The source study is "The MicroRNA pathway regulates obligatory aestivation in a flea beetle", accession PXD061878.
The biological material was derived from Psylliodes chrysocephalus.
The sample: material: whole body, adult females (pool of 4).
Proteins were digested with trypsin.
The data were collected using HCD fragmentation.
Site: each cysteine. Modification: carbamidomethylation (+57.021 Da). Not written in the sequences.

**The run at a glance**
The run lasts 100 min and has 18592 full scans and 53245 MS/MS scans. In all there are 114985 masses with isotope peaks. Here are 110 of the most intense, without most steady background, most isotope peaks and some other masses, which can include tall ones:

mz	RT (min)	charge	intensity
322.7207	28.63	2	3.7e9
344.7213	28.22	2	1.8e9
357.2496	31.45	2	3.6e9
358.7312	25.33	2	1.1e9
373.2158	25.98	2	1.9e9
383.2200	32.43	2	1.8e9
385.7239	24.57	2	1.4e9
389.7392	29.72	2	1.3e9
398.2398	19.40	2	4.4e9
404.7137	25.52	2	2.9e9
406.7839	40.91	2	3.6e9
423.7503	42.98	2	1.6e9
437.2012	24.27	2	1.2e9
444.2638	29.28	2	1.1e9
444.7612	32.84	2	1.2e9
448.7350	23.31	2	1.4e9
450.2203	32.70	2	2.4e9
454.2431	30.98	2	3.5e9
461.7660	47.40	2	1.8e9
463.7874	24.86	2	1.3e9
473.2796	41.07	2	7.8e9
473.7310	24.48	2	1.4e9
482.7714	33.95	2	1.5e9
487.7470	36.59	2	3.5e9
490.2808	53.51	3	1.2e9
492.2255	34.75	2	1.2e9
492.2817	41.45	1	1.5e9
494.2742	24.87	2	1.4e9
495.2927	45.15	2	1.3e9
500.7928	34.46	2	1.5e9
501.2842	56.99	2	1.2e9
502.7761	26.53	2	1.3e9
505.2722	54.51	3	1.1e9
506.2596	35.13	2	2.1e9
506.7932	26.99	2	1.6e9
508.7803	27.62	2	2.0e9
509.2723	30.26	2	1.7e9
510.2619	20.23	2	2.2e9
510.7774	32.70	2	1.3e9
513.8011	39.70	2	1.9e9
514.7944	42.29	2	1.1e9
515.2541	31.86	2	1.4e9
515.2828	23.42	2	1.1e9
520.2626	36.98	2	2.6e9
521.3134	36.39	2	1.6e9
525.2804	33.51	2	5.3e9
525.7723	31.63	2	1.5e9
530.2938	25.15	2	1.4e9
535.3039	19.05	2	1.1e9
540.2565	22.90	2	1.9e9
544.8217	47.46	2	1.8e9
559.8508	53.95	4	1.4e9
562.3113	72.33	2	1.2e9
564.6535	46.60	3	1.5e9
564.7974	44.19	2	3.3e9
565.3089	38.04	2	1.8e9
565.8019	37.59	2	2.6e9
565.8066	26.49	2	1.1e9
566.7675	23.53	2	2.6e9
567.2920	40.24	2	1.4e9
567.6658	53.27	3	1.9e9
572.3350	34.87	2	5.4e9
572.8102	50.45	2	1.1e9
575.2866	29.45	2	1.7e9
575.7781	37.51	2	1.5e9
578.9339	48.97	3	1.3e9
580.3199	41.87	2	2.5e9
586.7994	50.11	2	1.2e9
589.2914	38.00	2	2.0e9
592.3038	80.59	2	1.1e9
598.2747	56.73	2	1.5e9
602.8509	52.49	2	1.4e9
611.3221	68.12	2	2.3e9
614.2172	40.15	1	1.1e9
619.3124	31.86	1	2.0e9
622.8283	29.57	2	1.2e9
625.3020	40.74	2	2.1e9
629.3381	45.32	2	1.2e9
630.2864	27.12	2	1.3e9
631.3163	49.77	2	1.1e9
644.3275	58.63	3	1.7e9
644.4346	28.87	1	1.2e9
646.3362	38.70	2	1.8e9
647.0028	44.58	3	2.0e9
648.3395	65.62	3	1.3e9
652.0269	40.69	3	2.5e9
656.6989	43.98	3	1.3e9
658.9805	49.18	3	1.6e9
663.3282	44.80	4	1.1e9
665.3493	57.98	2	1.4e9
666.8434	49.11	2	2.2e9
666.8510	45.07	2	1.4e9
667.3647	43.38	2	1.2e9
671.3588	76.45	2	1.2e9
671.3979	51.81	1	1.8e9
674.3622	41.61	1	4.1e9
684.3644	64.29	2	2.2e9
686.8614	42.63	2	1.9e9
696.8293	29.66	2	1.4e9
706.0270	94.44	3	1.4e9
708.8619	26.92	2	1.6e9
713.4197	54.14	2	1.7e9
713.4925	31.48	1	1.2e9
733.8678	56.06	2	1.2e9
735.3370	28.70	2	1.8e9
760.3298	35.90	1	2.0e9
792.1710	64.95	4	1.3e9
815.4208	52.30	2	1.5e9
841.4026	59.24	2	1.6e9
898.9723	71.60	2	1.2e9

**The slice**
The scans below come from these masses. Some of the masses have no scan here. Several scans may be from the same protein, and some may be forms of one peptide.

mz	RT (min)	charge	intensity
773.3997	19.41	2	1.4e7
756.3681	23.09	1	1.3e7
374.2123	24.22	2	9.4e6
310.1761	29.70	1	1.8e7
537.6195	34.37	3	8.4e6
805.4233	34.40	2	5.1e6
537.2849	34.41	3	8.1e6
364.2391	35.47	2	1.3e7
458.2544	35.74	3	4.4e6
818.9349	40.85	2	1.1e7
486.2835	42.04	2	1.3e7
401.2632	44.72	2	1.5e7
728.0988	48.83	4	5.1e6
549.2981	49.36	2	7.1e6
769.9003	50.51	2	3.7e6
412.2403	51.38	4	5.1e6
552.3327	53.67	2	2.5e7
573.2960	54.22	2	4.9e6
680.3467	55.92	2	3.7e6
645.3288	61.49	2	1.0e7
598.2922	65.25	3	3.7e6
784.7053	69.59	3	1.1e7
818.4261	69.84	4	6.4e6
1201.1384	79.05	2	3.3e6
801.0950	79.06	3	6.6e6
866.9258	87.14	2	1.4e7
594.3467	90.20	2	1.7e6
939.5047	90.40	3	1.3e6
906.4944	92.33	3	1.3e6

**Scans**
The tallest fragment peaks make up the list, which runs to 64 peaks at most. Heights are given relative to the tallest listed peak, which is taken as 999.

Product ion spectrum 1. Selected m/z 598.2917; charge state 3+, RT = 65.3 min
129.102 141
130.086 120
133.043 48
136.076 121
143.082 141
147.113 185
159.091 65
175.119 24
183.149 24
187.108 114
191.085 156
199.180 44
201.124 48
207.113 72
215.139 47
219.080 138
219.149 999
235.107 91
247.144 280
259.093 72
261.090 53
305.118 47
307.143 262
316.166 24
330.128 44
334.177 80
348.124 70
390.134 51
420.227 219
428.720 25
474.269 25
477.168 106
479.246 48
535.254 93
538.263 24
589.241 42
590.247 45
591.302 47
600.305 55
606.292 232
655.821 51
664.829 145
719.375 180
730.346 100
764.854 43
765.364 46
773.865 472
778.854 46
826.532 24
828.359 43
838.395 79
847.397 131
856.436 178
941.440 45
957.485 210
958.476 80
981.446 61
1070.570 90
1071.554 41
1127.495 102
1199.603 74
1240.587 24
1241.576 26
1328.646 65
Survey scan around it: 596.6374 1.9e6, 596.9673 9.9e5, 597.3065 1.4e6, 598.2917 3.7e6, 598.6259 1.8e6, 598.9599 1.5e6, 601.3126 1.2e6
Assignment: VFSMEELTHIADLCK (prob. 99%)
Identified fragments:
ion	m/z
a_2	219.149
y_13++	773.865
b_2	247.144
y_2	307.143
y_5	606.292
y_3	420.227
y_8	957.485
y_1	147.113
y_6	719.375
y_7	856.436
internal-SM-CO	191.085
y_11++	664.829
y_1-H2O	129.102
internal-SM	219.080
y_14++	847.397
y_1-NH3	130.086
internal-SMEE	477.168
y_12++	730.346
y_4	535.254
internal-FS	235.107
y_9	1070.570
b_3	334.177
y_14-H2O++	838.395
y_10	1199.603
internal-FS-CO	207.113
internal-EE	259.093
internal-SME	348.124
y_11	1328.646
y_10++	600.305
internal-ME	261.090
internal-MEE	390.134
y_11-H2O++	655.821
immonium C(cam)	133.043
y_8++	479.246
internal-LT	215.139
y_10-H2O++	591.302
y_13-H2O++	764.854
y_7++	428.720
b_11-H2O	1240.587
b_3-H2O	316.166

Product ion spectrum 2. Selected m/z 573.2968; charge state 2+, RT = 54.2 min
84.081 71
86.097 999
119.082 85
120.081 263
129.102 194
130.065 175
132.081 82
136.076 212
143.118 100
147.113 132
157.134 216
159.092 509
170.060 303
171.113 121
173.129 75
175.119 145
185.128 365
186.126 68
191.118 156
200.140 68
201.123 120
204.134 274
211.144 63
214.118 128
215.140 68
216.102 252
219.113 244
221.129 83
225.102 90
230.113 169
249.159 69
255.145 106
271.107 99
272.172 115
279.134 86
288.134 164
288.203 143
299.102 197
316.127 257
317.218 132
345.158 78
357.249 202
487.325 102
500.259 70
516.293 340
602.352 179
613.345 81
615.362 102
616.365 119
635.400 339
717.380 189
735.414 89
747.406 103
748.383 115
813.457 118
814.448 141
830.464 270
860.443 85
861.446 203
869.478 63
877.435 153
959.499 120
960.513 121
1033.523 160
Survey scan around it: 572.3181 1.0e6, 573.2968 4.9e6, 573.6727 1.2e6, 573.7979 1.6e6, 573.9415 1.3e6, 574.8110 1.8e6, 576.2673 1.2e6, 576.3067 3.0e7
Assignment: WELDN(deam)GLIGK (prob. 99%)
Identified fragments:
ion	m/z
immonium L/I	86.097
immonium W	159.092
y_2	204.134
y_8	830.464
b_2	316.127
y_1-H2O	129.102
y_7	717.380
y_6	602.352
a_2	288.134
y_1	147.113
y_3	317.218
y_9	959.499
y_5	487.325
immonium K-NH3	84.081
y_2-H2O	186.126

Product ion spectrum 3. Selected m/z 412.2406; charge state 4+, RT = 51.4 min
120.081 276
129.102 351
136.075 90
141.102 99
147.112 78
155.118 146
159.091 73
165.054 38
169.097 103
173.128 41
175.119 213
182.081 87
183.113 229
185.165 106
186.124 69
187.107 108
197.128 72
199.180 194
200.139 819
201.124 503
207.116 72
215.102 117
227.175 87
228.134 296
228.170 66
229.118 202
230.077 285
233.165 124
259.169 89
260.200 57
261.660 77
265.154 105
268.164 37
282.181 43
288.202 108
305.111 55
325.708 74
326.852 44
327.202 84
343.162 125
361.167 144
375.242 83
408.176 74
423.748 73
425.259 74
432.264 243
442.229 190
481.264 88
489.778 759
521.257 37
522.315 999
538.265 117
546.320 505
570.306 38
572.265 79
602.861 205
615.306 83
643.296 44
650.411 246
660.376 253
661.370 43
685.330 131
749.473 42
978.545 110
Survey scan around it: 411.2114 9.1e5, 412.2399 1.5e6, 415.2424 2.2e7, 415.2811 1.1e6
Assignment: NLVDLIDNVKPHIR (prob. 99%)
Identified fragments:
ion	m/z
y_4	522.315
a_2	200.139
y_8++	489.778
y_9++	546.320
internal-DL-CO	201.124
b_2	228.134
internal-DN	230.077
y_11++	660.376
y_5	650.411
y_7++	432.264
y_1	175.119
y_10++	602.861
internal-DL	229.118
internal-LI-CO	199.180
b_4	442.229
internal-IDN	343.162
internal-VD	215.102
y_8	978.545
internal-VD-CO	187.107
y_2	288.202
y_8-NH3++	481.264
internal-LI	227.175
b_3	327.202
y_6++	375.242
y_4++	261.660
y_5++	325.708
y_3	425.259
y_7-NH3++	423.748
internal-VK	228.170
y_8+++	326.852
y_6	749.473

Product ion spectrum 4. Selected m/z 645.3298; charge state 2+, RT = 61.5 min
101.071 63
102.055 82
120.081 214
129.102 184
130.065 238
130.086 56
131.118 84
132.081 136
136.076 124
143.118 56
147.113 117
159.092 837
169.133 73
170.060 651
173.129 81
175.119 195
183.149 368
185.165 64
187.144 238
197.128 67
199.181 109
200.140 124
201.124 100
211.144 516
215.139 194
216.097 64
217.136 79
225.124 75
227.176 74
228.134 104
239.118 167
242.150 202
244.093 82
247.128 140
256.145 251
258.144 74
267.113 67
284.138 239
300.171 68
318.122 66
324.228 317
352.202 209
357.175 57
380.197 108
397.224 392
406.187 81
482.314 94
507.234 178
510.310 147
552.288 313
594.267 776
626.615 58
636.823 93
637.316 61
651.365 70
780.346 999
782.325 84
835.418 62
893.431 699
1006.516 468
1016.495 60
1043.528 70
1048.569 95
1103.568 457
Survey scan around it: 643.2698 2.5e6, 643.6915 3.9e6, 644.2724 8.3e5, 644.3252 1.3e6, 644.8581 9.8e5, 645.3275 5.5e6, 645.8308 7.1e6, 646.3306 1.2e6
Assignment: WPLLWSTACR (prob. 99%)
Identified fragments:
ion	m/z
y_6	780.346
immonium W	159.092
y_5	594.267
y_7	893.431
internal-PL	211.144
y_8	1006.516
y_9	1103.568
b_3	397.224
internal-PL-CO	183.149
internal-PLL	324.228
y_9++	552.288
a_2	256.145
b_2	284.138
y_1	175.119
y_4	507.234
b_4	510.310
internal-LL-CO	199.181
a_4	482.314
y_3	406.187
internal-LL	227.176
internal-LW	300.171
y_2-NH3	318.122

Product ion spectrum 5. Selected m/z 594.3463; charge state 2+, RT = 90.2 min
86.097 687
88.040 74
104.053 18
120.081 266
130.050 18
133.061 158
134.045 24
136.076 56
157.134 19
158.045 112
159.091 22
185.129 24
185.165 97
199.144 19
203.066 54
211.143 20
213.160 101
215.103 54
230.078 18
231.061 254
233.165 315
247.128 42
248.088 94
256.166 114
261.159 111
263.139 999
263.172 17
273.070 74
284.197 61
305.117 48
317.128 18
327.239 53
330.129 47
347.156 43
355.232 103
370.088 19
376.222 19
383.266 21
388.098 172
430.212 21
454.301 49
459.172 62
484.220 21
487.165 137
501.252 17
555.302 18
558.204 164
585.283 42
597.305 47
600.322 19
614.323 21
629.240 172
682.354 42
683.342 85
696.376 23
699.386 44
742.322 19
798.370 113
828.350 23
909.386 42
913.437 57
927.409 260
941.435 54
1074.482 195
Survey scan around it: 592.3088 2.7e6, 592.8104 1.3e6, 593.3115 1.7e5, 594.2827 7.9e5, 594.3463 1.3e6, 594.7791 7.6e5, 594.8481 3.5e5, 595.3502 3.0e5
Assignment: LVVANMALLPF (prob. 98%)
Identified fragments:
ion	m/z
y_2	263.139
immonium L/I	86.097
immonium F	120.081
b_2	213.160
a_2	185.165
b_7	699.386
b_7-NH3	682.354
internal-NMAL	430.212
b_4	383.266
y_3	376.222
internal-ANM	317.128
immonium M	104.053

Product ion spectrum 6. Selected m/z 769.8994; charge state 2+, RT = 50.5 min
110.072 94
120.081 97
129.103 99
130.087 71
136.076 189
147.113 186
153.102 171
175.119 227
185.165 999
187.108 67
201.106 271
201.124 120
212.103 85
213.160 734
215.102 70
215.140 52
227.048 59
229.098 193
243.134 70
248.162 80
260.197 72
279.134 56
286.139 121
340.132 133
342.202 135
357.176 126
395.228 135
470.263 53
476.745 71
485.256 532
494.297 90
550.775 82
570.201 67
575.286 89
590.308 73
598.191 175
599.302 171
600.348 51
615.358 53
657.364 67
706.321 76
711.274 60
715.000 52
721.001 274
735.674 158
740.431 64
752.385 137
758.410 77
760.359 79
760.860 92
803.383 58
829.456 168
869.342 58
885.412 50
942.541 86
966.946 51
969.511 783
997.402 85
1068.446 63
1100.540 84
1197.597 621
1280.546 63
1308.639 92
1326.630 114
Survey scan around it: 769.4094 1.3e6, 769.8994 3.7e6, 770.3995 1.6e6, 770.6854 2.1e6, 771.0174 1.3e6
Assignment: VIEPMPNTYVFTK (prob. 99%)
Identified fragments:
ion	m/z
a_2	185.165
y_8	969.511
b_2	213.160
y_10	1197.597
y_8++	485.256
internal-PM-CO	201.106
internal-PM	229.098
immonium Y	136.076
y_1	147.113
y_10++	599.302
b_3	342.202
y_3	395.228
y_11	1326.630
y_1-H2O	129.103
immonium F	120.081
y_11-H2O	1308.639
y_4	494.297
internal-PNTYV	575.286
internal-PN	212.103
y_9	1100.540
y_9++	550.775
y_2	248.162
y_6	758.410
y_1-NH3	130.087
y_8-NH3++	476.745
internal-IE	243.134
y_5	657.364
internal-IE-CO	215.140

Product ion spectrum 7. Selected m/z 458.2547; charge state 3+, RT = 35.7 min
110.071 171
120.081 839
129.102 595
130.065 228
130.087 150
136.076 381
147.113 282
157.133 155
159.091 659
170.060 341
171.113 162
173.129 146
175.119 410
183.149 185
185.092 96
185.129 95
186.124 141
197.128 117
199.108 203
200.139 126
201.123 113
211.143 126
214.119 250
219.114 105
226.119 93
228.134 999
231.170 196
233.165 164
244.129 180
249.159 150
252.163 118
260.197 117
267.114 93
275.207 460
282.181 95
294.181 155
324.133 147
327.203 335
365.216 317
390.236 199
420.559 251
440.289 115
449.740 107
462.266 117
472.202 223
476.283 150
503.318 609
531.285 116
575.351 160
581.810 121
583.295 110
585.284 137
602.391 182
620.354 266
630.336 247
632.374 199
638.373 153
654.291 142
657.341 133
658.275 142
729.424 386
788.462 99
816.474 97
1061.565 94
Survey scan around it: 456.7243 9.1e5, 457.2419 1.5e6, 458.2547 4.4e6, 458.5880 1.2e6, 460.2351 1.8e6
Assignment: LPTSADWVLDKK (prob. 99%)
Identified fragments:
ion	m/z
immonium W	159.091
y_4	503.318
y_1-H2O	129.102
y_2	275.207
y_1	147.113
y_11+++	420.559
y_11++	630.336
internal-PTSAD	472.202
y_3	390.236
a_2	183.149
y_5	602.391
b_3-H2O	294.181
y_1-NH3	130.087
b_6	585.284
b_2	211.143
y_10++	581.810
y_4++	252.163
y_9++	531.285
y_6	788.462
y_9	1061.565

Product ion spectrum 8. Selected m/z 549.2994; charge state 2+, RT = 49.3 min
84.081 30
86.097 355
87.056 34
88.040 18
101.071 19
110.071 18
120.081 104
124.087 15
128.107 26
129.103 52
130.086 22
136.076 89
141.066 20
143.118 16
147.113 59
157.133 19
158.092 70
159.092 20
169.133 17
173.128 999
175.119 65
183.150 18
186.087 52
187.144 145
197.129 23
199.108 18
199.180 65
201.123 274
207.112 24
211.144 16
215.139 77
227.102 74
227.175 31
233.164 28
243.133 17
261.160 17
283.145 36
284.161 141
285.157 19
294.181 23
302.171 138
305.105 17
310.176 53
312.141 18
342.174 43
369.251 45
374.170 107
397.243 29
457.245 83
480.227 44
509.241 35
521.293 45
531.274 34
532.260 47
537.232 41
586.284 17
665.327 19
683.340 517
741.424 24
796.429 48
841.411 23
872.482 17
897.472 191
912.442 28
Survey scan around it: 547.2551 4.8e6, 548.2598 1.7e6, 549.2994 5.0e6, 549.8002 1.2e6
Assignment: SITIPEFYK (prob. 99%)
Identified fragments:
ion	m/z
a_2	173.128
y_5	683.340
immonium L/I	86.097
b_2	201.123
y_7	897.472
internal-IT-CO	187.144
b_3-H2O	284.161
b_3	302.171
internal-PEF	374.170
immonium F	120.081
immonium Y	136.076
y_3	457.245
internal-IT	215.139
internal-PE	227.102
y_1	147.113
y_2	310.176
y_1-H2O	129.103
y_6	796.429
y_5++	342.174
internal-PEFY	537.232
immonium K-NH3	84.081
b_4-H2O	397.243
internal-IT-H2O	197.129
y_1-NH3	130.086
y_5-H2O	665.327
internal-PE-CO	199.108
internal-IP-CO	183.150
y_4	586.284
internal-IP	211.144

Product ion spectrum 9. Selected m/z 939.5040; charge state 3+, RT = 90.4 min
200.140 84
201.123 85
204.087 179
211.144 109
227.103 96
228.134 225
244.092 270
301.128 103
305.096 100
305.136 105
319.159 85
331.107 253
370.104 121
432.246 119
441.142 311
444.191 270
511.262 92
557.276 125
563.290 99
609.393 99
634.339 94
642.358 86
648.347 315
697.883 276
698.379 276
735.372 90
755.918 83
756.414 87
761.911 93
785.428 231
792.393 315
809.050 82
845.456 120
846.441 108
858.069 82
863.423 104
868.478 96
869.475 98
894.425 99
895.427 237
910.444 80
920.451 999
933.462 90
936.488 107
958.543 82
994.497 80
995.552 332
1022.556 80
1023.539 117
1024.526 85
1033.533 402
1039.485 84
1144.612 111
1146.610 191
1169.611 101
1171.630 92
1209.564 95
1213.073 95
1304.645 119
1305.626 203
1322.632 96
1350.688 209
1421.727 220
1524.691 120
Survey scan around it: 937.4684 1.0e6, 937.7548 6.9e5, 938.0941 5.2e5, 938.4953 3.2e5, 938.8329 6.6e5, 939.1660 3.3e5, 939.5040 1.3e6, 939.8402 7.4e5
Assignment: VRPTVMTPIWNVAGFLLGAGTAMLGDK picked at isotope +1 (prob. 99%)
Identified fragments:
ion	m/z
y_10	920.451
y_11	1033.533
b_9	995.552
y_8	792.393
b_11++	648.347
b_12++	697.883
b_12++ isotope	698.379
b_7	785.428
internal-VAG	228.134
y_15	1421.727
y_14	1350.688
y_12	1146.610
y_4	432.246
internal-PI	211.144
y_9	863.423
internal-WN	301.128
y_5	563.290
b_14++	761.911
internal-PIWN	511.262
y_7	735.372
internal-TV	201.123
y_3	319.159

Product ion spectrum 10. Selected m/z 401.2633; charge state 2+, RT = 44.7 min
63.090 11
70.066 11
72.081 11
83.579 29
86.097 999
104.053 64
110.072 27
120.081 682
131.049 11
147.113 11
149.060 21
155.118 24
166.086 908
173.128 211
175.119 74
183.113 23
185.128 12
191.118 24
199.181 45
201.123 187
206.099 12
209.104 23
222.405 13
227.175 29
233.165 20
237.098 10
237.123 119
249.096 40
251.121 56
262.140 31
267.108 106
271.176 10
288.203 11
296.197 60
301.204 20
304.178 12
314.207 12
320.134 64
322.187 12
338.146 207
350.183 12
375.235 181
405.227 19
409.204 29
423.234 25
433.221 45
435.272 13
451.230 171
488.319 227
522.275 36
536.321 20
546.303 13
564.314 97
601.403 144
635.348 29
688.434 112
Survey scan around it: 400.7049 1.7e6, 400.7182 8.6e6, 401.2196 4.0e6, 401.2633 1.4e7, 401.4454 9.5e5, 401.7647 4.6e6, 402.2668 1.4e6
Assignment: LSILSLR (prob. 99%)
Identified fragments:
ion	m/z
immonium L/I	86.097
y_4	488.319
a_2	173.128
b_2	201.123
y_3	375.235
y_5	601.403
y_6	688.434
y_1	175.119
b_3-H2O	296.197
internal-IL-CO	199.181
internal-IL	227.175
b_2-H2O	183.113
y_5++	301.204
b_3	314.207
y_2	288.203
y_2-NH3	271.176

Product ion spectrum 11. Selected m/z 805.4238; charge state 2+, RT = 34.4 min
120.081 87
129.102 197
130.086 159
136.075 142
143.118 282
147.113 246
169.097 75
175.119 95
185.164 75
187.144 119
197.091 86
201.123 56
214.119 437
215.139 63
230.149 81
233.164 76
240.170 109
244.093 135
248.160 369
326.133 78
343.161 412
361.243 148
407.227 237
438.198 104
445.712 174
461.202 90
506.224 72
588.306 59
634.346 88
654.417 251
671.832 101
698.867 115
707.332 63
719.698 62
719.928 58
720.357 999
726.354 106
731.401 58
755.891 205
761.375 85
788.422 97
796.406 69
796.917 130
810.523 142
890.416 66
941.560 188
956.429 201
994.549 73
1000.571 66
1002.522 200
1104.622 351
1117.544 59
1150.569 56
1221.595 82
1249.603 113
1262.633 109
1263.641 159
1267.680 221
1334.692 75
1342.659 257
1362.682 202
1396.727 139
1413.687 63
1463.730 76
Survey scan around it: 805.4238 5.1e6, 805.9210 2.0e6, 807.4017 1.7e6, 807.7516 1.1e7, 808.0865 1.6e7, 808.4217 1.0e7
Assignment: VNEYYMRPPVLTK (prob. 99%)
Identified fragments:
ion	m/z
b_2	214.119
b_3	343.161
y_2	248.160
y_9	1104.622
y_6	654.417
y_1	147.113
y_10	1267.680
y_12++	755.891
b_11	1362.682
b_7	956.429
y_1-H2O	129.102
y_8	941.560
y_1-NH3	130.086
y_3	361.243
immonium Y	136.075
y_7	810.523
y_11	1396.727
internal-NE	244.093
prec-NH3++	796.917
internal-LT-CO	187.144
y_11++	698.867
b_10	1249.603
y_10++	634.346
b_2-NH3	197.091
y_2-H2O	230.149
b_3-NH3	326.133
b_12	1463.730
a_11	1334.692
b_4	506.224
internal-LT	215.139

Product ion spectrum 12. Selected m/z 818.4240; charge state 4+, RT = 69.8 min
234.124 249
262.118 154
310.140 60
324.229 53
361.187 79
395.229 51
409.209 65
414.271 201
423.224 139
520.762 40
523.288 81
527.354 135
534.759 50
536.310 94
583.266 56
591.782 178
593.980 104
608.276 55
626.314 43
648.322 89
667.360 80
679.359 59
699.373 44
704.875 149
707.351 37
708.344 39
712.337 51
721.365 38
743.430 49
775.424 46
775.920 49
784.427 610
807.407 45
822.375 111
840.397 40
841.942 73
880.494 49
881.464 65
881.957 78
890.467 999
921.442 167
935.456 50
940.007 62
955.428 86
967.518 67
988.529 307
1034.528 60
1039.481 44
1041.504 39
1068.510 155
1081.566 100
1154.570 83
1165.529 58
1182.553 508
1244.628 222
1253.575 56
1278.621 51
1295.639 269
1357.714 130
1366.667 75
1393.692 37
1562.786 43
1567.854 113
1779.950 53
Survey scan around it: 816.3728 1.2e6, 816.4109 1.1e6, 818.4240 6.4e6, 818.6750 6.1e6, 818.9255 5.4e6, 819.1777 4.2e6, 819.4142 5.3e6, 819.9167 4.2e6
Assignment: NFVDVHQDLNIPVPDPIIYNSHTDLPVAK (prob. 99%)
Identified fragments:
ion	m/z
y_16++	890.467
y_14++	784.427
b_10	1182.553
y_18++	988.529
b_11	1295.639
a_2	234.124
y_11	1244.628
y_4	414.271
b_10++	591.782
b_9	1068.510
b_2	262.118
internal-PDPI	423.224
y_5	527.354
y_12	1357.714
y_14	1567.854
y_16+++	593.980
y_10	1081.566
internal-PDPII	536.310
b_11++	648.322
b_8	955.428
y_14+++	523.288
b_3	361.187
y_16-NH3++	881.957
y_15++	841.942
y_9	967.518
internal-PVPD	409.209
y_16-H2O++	881.464
y_17++	940.007
internal-PDP	310.140
y_12++	679.359
b_10-NH3	1165.529
b_10-NH3++	583.266
internal-PII	324.229
b_6	712.337
b_11-NH3	1278.621
b_9++	534.759
y_7	743.430
y_8	880.494
y_14-NH3++	775.920
y_14-H2O++	775.424
internal-PDPIIY	699.373
b_28++	1562.786
b_7	840.397

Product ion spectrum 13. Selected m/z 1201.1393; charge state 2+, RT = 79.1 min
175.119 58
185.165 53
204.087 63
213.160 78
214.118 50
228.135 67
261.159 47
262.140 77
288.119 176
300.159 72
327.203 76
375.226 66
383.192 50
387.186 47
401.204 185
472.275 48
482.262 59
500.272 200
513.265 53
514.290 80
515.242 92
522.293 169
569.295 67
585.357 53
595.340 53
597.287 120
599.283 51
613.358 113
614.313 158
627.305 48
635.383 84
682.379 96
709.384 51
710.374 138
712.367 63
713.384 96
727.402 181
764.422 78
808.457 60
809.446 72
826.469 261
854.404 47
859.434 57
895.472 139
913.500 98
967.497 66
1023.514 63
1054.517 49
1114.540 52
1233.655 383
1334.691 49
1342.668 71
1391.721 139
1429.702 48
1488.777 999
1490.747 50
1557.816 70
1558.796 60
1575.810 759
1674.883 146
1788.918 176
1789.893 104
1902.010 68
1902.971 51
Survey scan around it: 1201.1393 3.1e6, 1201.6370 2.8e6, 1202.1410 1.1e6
Assignment: LVTGELNVSPGTPLQMEIFLDK (prob. 99%)
Identified fragments:
ion	m/z
y_13	1488.777
y_14	1575.810
y_10	1233.655
b_8	826.469
b_5	500.272
internal-TGEL	401.204
b_7	727.402
y_16	1788.918
internal-TGE	288.119
y_4	522.293
y_15	1674.883
y_7	895.472
y_12	1391.721
b_7-NH3	710.374
b_6	613.358
b_9	913.500
y_5	635.383
b_2	213.160
y_6	764.422
y_2	262.140
internal-LNV	327.203
internal-GEL	300.159
b_8-NH3	809.446
y_14-H2O	1557.816
y_17	1902.010
internal-LN	228.135
y_3	375.226
internal-PLQMEI	712.367
y_8	1023.514
b_8-H2O	808.457
y_14-NH3	1558.796
b_5-H2O	482.262
a_2	185.165
b_6-H2O	595.340
internal-PLQME	599.283
b_7-H2O	709.384
internal-NV	214.118
y_11	1334.691
a_5	472.275
internal-IF	261.159
internal-VTGE	387.186

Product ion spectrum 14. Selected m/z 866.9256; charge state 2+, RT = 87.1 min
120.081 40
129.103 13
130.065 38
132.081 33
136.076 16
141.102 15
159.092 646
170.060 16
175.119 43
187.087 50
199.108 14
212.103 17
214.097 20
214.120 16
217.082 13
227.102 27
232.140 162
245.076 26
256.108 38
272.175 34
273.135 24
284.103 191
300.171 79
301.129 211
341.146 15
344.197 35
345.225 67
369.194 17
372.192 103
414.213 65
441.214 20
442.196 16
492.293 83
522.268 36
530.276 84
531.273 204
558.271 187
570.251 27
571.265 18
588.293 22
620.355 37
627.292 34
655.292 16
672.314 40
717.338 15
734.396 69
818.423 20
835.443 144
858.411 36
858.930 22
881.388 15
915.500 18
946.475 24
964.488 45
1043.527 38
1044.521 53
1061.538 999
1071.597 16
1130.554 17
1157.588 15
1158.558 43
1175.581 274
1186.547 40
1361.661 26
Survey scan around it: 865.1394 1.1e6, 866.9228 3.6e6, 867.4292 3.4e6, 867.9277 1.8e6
Assignment: (pyro)-QFLWNPETNQFLGR (prob. 99%)
Identified fragments:
ion	m/z
y_9	1061.538
immonium W	159.092
y_10	1175.581
internal-WN	301.129
y_9++	531.273
b_4	558.271
y_2	232.140
y_7	835.443
b_3	372.192
a_4	530.276
y_4	492.293
internal-LW	300.171
y_6	734.396
y_3	345.225
internal-LWN	414.213
y_9-NH3	1044.521
y_8	964.488
y_1	175.119
y_10-NH3	1158.558
b_5	672.314
immonium F	120.081
y_9-H2O	1043.527
y_5	620.355
y_9-H2O++	522.268
prec-NH3++	858.411
a_3	344.197
internal-LW-CO	272.175
internal-PE	227.102
internal-PETNQ	570.251
y_11	1361.661
internal-WN-CO	273.135
y_8-H2O	946.475
y_10++	588.293
y_7-NH3	818.423
internal-NP	212.103
internal-NPET	442.196
b_5-NH3	655.292
b_7-NH3	881.388
internal-NPE	341.146
internal-PE-CO	199.108

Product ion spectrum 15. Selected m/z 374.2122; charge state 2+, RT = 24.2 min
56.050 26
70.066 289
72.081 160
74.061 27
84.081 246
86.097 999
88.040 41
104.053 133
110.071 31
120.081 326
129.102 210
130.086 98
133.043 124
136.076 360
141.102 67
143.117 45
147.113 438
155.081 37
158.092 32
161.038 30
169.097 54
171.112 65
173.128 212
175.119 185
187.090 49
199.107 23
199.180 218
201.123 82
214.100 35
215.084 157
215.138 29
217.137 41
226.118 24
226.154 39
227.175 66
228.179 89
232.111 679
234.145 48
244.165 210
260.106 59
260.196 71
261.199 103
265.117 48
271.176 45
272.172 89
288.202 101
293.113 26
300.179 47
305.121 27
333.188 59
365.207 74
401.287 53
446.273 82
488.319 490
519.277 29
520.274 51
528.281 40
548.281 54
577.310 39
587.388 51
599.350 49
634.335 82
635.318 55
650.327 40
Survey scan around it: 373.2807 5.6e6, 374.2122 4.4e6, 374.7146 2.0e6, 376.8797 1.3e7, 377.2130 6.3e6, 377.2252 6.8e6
Assignment: LGMLSAR (prob. 99%)
Identified fragments:
ion	m/z
immonium L/I	86.097
y_1	175.119
immonium M	104.053
y_4	446.273
y_6	634.335
prec-H2O++	365.207
b_2	171.112
y_3	333.188
a_2	143.117
y_5	577.310
y_1-NH3	158.092

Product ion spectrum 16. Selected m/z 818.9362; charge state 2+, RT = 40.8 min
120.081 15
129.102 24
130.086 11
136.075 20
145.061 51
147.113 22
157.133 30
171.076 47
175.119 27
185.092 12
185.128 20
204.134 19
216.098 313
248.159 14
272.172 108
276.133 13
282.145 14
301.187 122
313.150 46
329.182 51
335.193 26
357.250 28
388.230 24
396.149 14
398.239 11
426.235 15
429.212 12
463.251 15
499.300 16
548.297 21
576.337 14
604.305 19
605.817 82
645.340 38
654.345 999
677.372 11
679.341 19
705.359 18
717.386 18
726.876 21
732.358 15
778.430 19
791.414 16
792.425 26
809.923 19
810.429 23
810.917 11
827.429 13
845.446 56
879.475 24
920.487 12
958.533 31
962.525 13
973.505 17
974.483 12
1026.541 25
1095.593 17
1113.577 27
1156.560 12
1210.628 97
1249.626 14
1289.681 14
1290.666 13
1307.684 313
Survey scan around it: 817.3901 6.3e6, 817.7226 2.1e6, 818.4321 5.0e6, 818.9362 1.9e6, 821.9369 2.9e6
Assignment: ALLEDHLQITDVNR (prob. 99%)
Identified fragments:
ion	m/z
y_10	1210.628
y_10++	605.817
y_7	845.446
y_8	958.533
a_2	157.133
y_1	175.119
b_7	792.425
y_3	388.230
prec-NH3++	810.429
y_9++	548.297
y_12++	726.876
b_2	185.128
b_6	679.341
y_5	604.305
prec-H2O++	809.923
y_6	717.386
y_9	1095.593
y_7-H2O	827.429
b_8	920.487
Another precursor seems to contribute: SGAIPPSFTTTIQSTK/2 at m/z 818.43, with b_2 145.061, y_1 147.113, b_3 216.098, y_2 248.159, b_4 329.182, y_3 335.193, b_5 426.235, y_4 463.251, y_5 576.337, y_7 778.430, y_8 879.475, y_9 1026.541, y_10 1113.577, y_12 1307.684

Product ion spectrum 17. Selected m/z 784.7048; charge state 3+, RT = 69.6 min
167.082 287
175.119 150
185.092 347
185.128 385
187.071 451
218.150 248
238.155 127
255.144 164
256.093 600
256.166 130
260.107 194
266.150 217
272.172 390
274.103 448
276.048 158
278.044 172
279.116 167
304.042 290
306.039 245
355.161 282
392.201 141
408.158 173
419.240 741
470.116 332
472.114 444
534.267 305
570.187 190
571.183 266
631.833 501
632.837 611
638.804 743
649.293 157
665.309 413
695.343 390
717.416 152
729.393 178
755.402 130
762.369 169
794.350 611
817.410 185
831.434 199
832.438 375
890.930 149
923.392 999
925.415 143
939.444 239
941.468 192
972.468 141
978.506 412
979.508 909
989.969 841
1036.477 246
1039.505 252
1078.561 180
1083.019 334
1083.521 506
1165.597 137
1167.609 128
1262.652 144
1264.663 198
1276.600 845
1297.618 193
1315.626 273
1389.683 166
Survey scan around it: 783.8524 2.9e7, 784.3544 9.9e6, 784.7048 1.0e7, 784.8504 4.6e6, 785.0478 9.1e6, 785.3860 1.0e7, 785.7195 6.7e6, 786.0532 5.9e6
Assignment: DASVTVRPDWSTIEEMDFPR picked at isotope +1 (prob. 99%)
Identified fragments:
ion	m/z
y_7	923.392
y_16++	989.969
y_3	419.240
y_6	794.350
b_3-H2O	256.093
y_18++ isotope	1083.521
b_2	187.071
b_3	274.103
y_5	665.309
y_2	272.172
y_18++	1083.019
y_4	534.267
b_4-H2O	355.161
b_12	1315.626
y_17++	1039.505
y_8	1036.477
y_15++	939.444
b_12-H2O	1297.618
b_9	941.468
b_7	729.393
y_2-NH3	255.144
y_1	175.119

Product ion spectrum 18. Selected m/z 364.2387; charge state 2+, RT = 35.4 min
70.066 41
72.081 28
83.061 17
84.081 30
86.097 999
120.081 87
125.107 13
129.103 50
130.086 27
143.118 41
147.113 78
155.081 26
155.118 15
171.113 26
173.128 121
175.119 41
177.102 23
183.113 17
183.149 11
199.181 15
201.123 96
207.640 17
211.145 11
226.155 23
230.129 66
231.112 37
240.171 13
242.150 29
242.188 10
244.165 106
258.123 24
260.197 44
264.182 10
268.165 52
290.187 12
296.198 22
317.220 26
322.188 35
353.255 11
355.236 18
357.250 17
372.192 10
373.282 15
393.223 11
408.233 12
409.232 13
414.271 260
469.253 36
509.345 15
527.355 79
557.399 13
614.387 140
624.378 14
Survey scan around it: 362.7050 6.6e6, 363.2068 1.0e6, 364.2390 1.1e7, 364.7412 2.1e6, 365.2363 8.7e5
Assignment: LSLPGIK (prob. 95%)
Identified fragments:
ion	m/z
immonium L/I	86.097
y_4	414.271
y_6	614.387
a_2	173.128
b_2	201.123
y_5	527.355
y_1	147.113
internal-LPG	268.165
y_1-H2O	129.103
y_2	260.197
immonium P	70.066
internal-GI-CO	143.118
immonium K-NH3	84.081
y_1-NH3	130.086
internal-PG	155.081
y_3	317.220
internal-GI	171.113
b_3-H2O	296.198
prec-H2O++	355.236
y_4++	207.640
b_2-H2O	183.113
internal-LP	211.145
internal-LP-CO	183.149
y_2-H2O	242.188
y_5++	264.182

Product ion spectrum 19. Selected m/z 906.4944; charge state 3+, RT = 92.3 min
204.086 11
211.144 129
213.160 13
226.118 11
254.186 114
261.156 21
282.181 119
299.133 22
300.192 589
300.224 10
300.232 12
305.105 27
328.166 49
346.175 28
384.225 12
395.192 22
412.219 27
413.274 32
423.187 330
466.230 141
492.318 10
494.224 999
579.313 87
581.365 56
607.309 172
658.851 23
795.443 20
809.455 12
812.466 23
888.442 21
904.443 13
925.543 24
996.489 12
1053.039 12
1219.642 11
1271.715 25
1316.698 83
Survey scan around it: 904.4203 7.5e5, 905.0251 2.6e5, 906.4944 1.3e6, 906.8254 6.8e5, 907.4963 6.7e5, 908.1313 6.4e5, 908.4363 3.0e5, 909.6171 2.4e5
Assignment: LVVANMALLPFTMPSGGIPWTFINK (prob. 90%)
Identified fragments:
ion	m/z
y_12	1316.698
b_9	925.543
b_8	812.466
y_12++	658.851
y_16-NH3++	888.442
y_2	261.156
b_8-NH3	795.443
b_2	213.160
y_11	1219.642

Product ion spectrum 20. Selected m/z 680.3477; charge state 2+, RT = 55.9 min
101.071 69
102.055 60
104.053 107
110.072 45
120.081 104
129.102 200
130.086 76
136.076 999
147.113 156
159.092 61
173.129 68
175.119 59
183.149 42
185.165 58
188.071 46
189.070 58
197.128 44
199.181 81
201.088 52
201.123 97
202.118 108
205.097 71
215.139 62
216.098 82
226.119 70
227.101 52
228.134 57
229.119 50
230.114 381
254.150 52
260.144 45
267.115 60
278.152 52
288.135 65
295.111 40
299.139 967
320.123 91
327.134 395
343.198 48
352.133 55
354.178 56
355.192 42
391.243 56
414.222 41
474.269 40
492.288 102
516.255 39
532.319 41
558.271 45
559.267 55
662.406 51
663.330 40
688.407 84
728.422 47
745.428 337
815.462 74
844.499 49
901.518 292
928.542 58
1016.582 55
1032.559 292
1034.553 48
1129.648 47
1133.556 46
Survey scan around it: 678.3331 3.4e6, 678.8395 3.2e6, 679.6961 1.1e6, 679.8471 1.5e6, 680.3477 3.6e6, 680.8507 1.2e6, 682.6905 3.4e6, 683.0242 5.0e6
Assignment: YYMGVGPVTLMK picked at isotope +1 (prob. 98%)
Identified fragments:
ion	m/z
immonium Y	136.076
a_2	299.139
b_2	327.134
y_7	745.428
y_9	901.518
y_10	1032.559
y_1-H2O	129.102
y_1	147.113
immonium M	104.053
y_4	492.288
internal-VT	201.123
y_6	688.407
y_1-NH3	130.086
internal-VT-CO	173.129
internal-MGV	288.135
internal-TL	215.139
internal-YM-CO	267.115
internal-MG	189.070
internal-YMG	352.133
internal-VGP	254.150
y_2	278.152
y_8	844.499
y_2-H2O	260.144
internal-PV	197.128
internal-YM	295.111

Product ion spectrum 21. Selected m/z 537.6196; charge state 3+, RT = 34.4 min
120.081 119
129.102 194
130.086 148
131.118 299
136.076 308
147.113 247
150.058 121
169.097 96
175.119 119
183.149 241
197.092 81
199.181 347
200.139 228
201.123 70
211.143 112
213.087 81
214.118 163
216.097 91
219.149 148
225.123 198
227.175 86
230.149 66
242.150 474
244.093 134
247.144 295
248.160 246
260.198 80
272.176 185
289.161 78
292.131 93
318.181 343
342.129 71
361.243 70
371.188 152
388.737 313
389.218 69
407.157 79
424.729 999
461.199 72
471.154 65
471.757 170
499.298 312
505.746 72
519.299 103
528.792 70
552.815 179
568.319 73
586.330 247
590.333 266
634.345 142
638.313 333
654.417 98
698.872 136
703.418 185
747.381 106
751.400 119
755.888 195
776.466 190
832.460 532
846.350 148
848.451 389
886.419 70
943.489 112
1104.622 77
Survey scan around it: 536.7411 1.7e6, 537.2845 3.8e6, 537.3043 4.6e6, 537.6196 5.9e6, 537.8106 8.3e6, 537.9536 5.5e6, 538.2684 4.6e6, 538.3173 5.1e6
Assignment: VNEYYMRPPVLTK picked at isotope +1 (prob. 99%)
Identified fragments:
ion	m/z
immonium Y	136.076
y_1	147.113
y_2	248.160
y_12++	755.888
y_1-H2O	129.102
y_9++	552.815
b_2	214.118
y_1-NH3	130.086
y_10++	634.345
y_11++	698.872
y_12-NH3++	747.381
y_6	654.417
b_2-NH3	197.092
y_9	1104.622
y_3	361.243
y_2-H2O	230.149

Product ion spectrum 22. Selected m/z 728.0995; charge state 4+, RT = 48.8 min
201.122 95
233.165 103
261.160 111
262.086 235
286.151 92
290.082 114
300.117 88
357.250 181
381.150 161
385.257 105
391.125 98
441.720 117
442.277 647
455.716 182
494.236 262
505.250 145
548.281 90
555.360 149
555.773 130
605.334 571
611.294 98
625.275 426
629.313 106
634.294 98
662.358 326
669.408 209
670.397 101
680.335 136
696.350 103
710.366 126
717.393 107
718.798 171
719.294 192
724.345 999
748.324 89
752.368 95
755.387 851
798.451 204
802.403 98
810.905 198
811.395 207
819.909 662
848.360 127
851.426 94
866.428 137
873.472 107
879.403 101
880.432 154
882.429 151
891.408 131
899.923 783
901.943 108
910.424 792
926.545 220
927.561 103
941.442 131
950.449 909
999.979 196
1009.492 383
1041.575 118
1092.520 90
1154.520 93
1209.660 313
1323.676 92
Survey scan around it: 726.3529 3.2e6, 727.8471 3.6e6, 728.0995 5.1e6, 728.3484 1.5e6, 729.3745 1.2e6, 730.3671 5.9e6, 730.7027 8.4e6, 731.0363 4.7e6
Assignment: NEHLMVWVTCEGENPADKENIGPLR picked at isotope +1 (prob. 99%)
Identified fragments:
ion	m/z
b_6	724.345
y_17++	950.449
y_14++	755.387
b_7	910.424
y_16++	899.923
y_15++	819.909
y_4	442.277
y_11++	605.334
b_5	625.275
b_8	1009.492
y_12++	662.358
y_11	1209.660
b_4	494.236
internal-TC	262.086
y_8	926.545
y_6	669.408
y_15-NH3++	811.395
y_7	798.451
y_15-H2O++	810.905
y_18++	999.979
b_7++	455.716
b_3	381.150
a_7	882.429
y_5	555.360
b_8++	505.250
y_16-NH3++	891.408
y_17-H2O++	941.442
b_9++	555.773
y_9	1041.575
internal-CE	290.082
y_3	385.257
a_6	696.350
internal-VT	201.122
b_9-H2O	1092.520

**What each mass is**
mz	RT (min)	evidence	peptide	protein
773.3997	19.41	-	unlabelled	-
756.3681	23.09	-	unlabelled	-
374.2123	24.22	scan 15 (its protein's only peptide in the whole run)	LGMLSAR	coq7 (rests on one peptide)
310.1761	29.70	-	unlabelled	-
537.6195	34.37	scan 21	VNEYYMRPPVLTK picked at isotope +1	Sodium/potassium-transporting ATPase subunit beta-2 (A0A9P0CGP9)
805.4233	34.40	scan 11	VNEYYMRPPVLTK	Sodium/potassium-transporting ATPase subunit beta-2 (A0A9P0CGP9)
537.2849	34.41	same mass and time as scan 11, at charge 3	VNEYYMRPPVLTK	Sodium/potassium-transporting ATPase subunit beta-2 (A0A9P0CGP9)
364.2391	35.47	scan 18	LSLPGIK	Eukaryotic translation initiation factor 3 subunit D (A0A9P0CMT1)
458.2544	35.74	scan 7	LPTSADWVLDKK	Aminotransferase class I/classII large domain-containing protein (A0A9P0CMN2)
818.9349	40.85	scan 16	ALLEDHLQITDVNR	Aminopeptidase (A0A9P0D703)
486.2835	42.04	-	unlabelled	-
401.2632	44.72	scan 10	LSILSLR	Fatty acyl-CoA reductase (A0A9P0CHH5)
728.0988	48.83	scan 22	NEHLMVWVTCEGENPADKENIGPLR picked at isotope +1	Sodium/potassium-transporting ATPase subunit beta-2 (A0A9P0CGP9)
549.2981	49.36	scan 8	SITIPEFYK	Fatty acyl-CoA reductase (A0A9P0CHH5)
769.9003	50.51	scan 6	VIEPMPNTYVFTK	Fatty acyl-CoA reductase (A0A9P0CHH5)
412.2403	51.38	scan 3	NLVDLIDNVKPHIR	Proteasome activator complex subunit 3 (A0A9P0G782)
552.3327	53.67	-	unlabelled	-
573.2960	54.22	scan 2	WELDN(deam)GLIGK	Sodium/potassium-transporting ATPase subunit beta-2 (A0A9P0CGP9)
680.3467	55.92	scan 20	YYMGVGPVTLMK picked at isotope +1	Fatty acyl-CoA reductase (A0A9P0CHH5)
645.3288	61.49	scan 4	WPLLWSTACR	Aminopeptidase (A0A9P0D703)
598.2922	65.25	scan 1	VFSMEELTHIADLCK	Aminotransferase class I/classII large domain-containing protein (A0A9P0CMN2)
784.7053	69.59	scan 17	DASVTVRPDWSTIEEMDFPR picked at isotope +1	Eukaryotic translation initiation factor 3 subunit D (A0A9P0CMT1)
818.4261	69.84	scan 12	NFVDVHQDLNIPVPDPIIYNSHTDLPVAK	Proteasome activator complex subunit 3 (A0A9P0G782)
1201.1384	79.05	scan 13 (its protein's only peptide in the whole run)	LVTGELNVSPGTPLQMEIFLDK	ZP domain-containing protein (A0A9P0GLX8) (rests on one peptide)
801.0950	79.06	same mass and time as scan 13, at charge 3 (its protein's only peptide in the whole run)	LVTGELNVSPGTPLQMEIFLDK	ZP domain-containing protein (A0A9P0GLX8) (rests on one peptide)
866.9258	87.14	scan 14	(pyro)-QFLWNPETNQFLGR	Sodium/potassium-transporting ATPase subunit beta-2 (A0A9P0CGP9)
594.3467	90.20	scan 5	LVVANMALLPF	Fatty acyl-CoA reductase (A0A9P0CHH5)
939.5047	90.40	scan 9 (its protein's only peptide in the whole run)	VRPTVMTPIWNVAGFLLGAGTAMLGDK picked at isotope +1	coq7 (rests on one peptide)
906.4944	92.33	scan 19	LVVANMALLPFTMPSGGIPWTFINK	Fatty acyl-CoA reductase (A0A9P0CHH5)

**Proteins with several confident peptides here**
- Scans 1 and 7: 2 peptides of Aminotransferase class I/classII large domain-containing protein (PSYICH_LOCUS2319, A0A9P0CMN2). These scans cover residues 158-169 and 194-208 of its 426 residues.
- Scans 2, 11, 14, 21 and 22: 4 peptides of Sodium/potassium-transporting ATPase subunit beta-2 (PSYICH_LOCUS624, A0A9P0CGP9). These scans cover residues 6-18, 24-37, 78-87 and 227-251 of its 318 residues.
- Scans 3 and 12: 2 peptides of Proteasome activator complex subunit 3 (PSYICH_LOCUS844, A0A9P0G782). These scans cover residues 62-90 and 114-127 of its 255 residues.
- Scans 4 and 16: 2 peptides of Aminopeptidase (PSYICH_LOCUS13105, A0A9P0D703). These scans cover residues 594-607 and 699-708 of its 930 residues.
- Scans 5, 6, 8, 10, 19 and 20: 6 peptides of Fatty acyl-CoA reductase (PSYICH_LOCUS503, A0A9P0CHH5). These scans cover residues 6-14, 539-551, 676-687, 718-724 and 727-751 of its 858 residues.
- Scans 9 and 15: 2 peptides of 5-demethoxyubiquinone hydroxylase, mitochondrial (coq7, A0A9P0D5C0). These scans cover residues 147-153 and 391-417 of its 501 residues.
- Scans 17 and 18: 2 peptides of Eukaryotic translation initiation factor 3 subunit D (PSYICH_LOCUS6663, A0A9P0CMT1). These scans cover residues 161-180 and 184-190 of its 560 residues.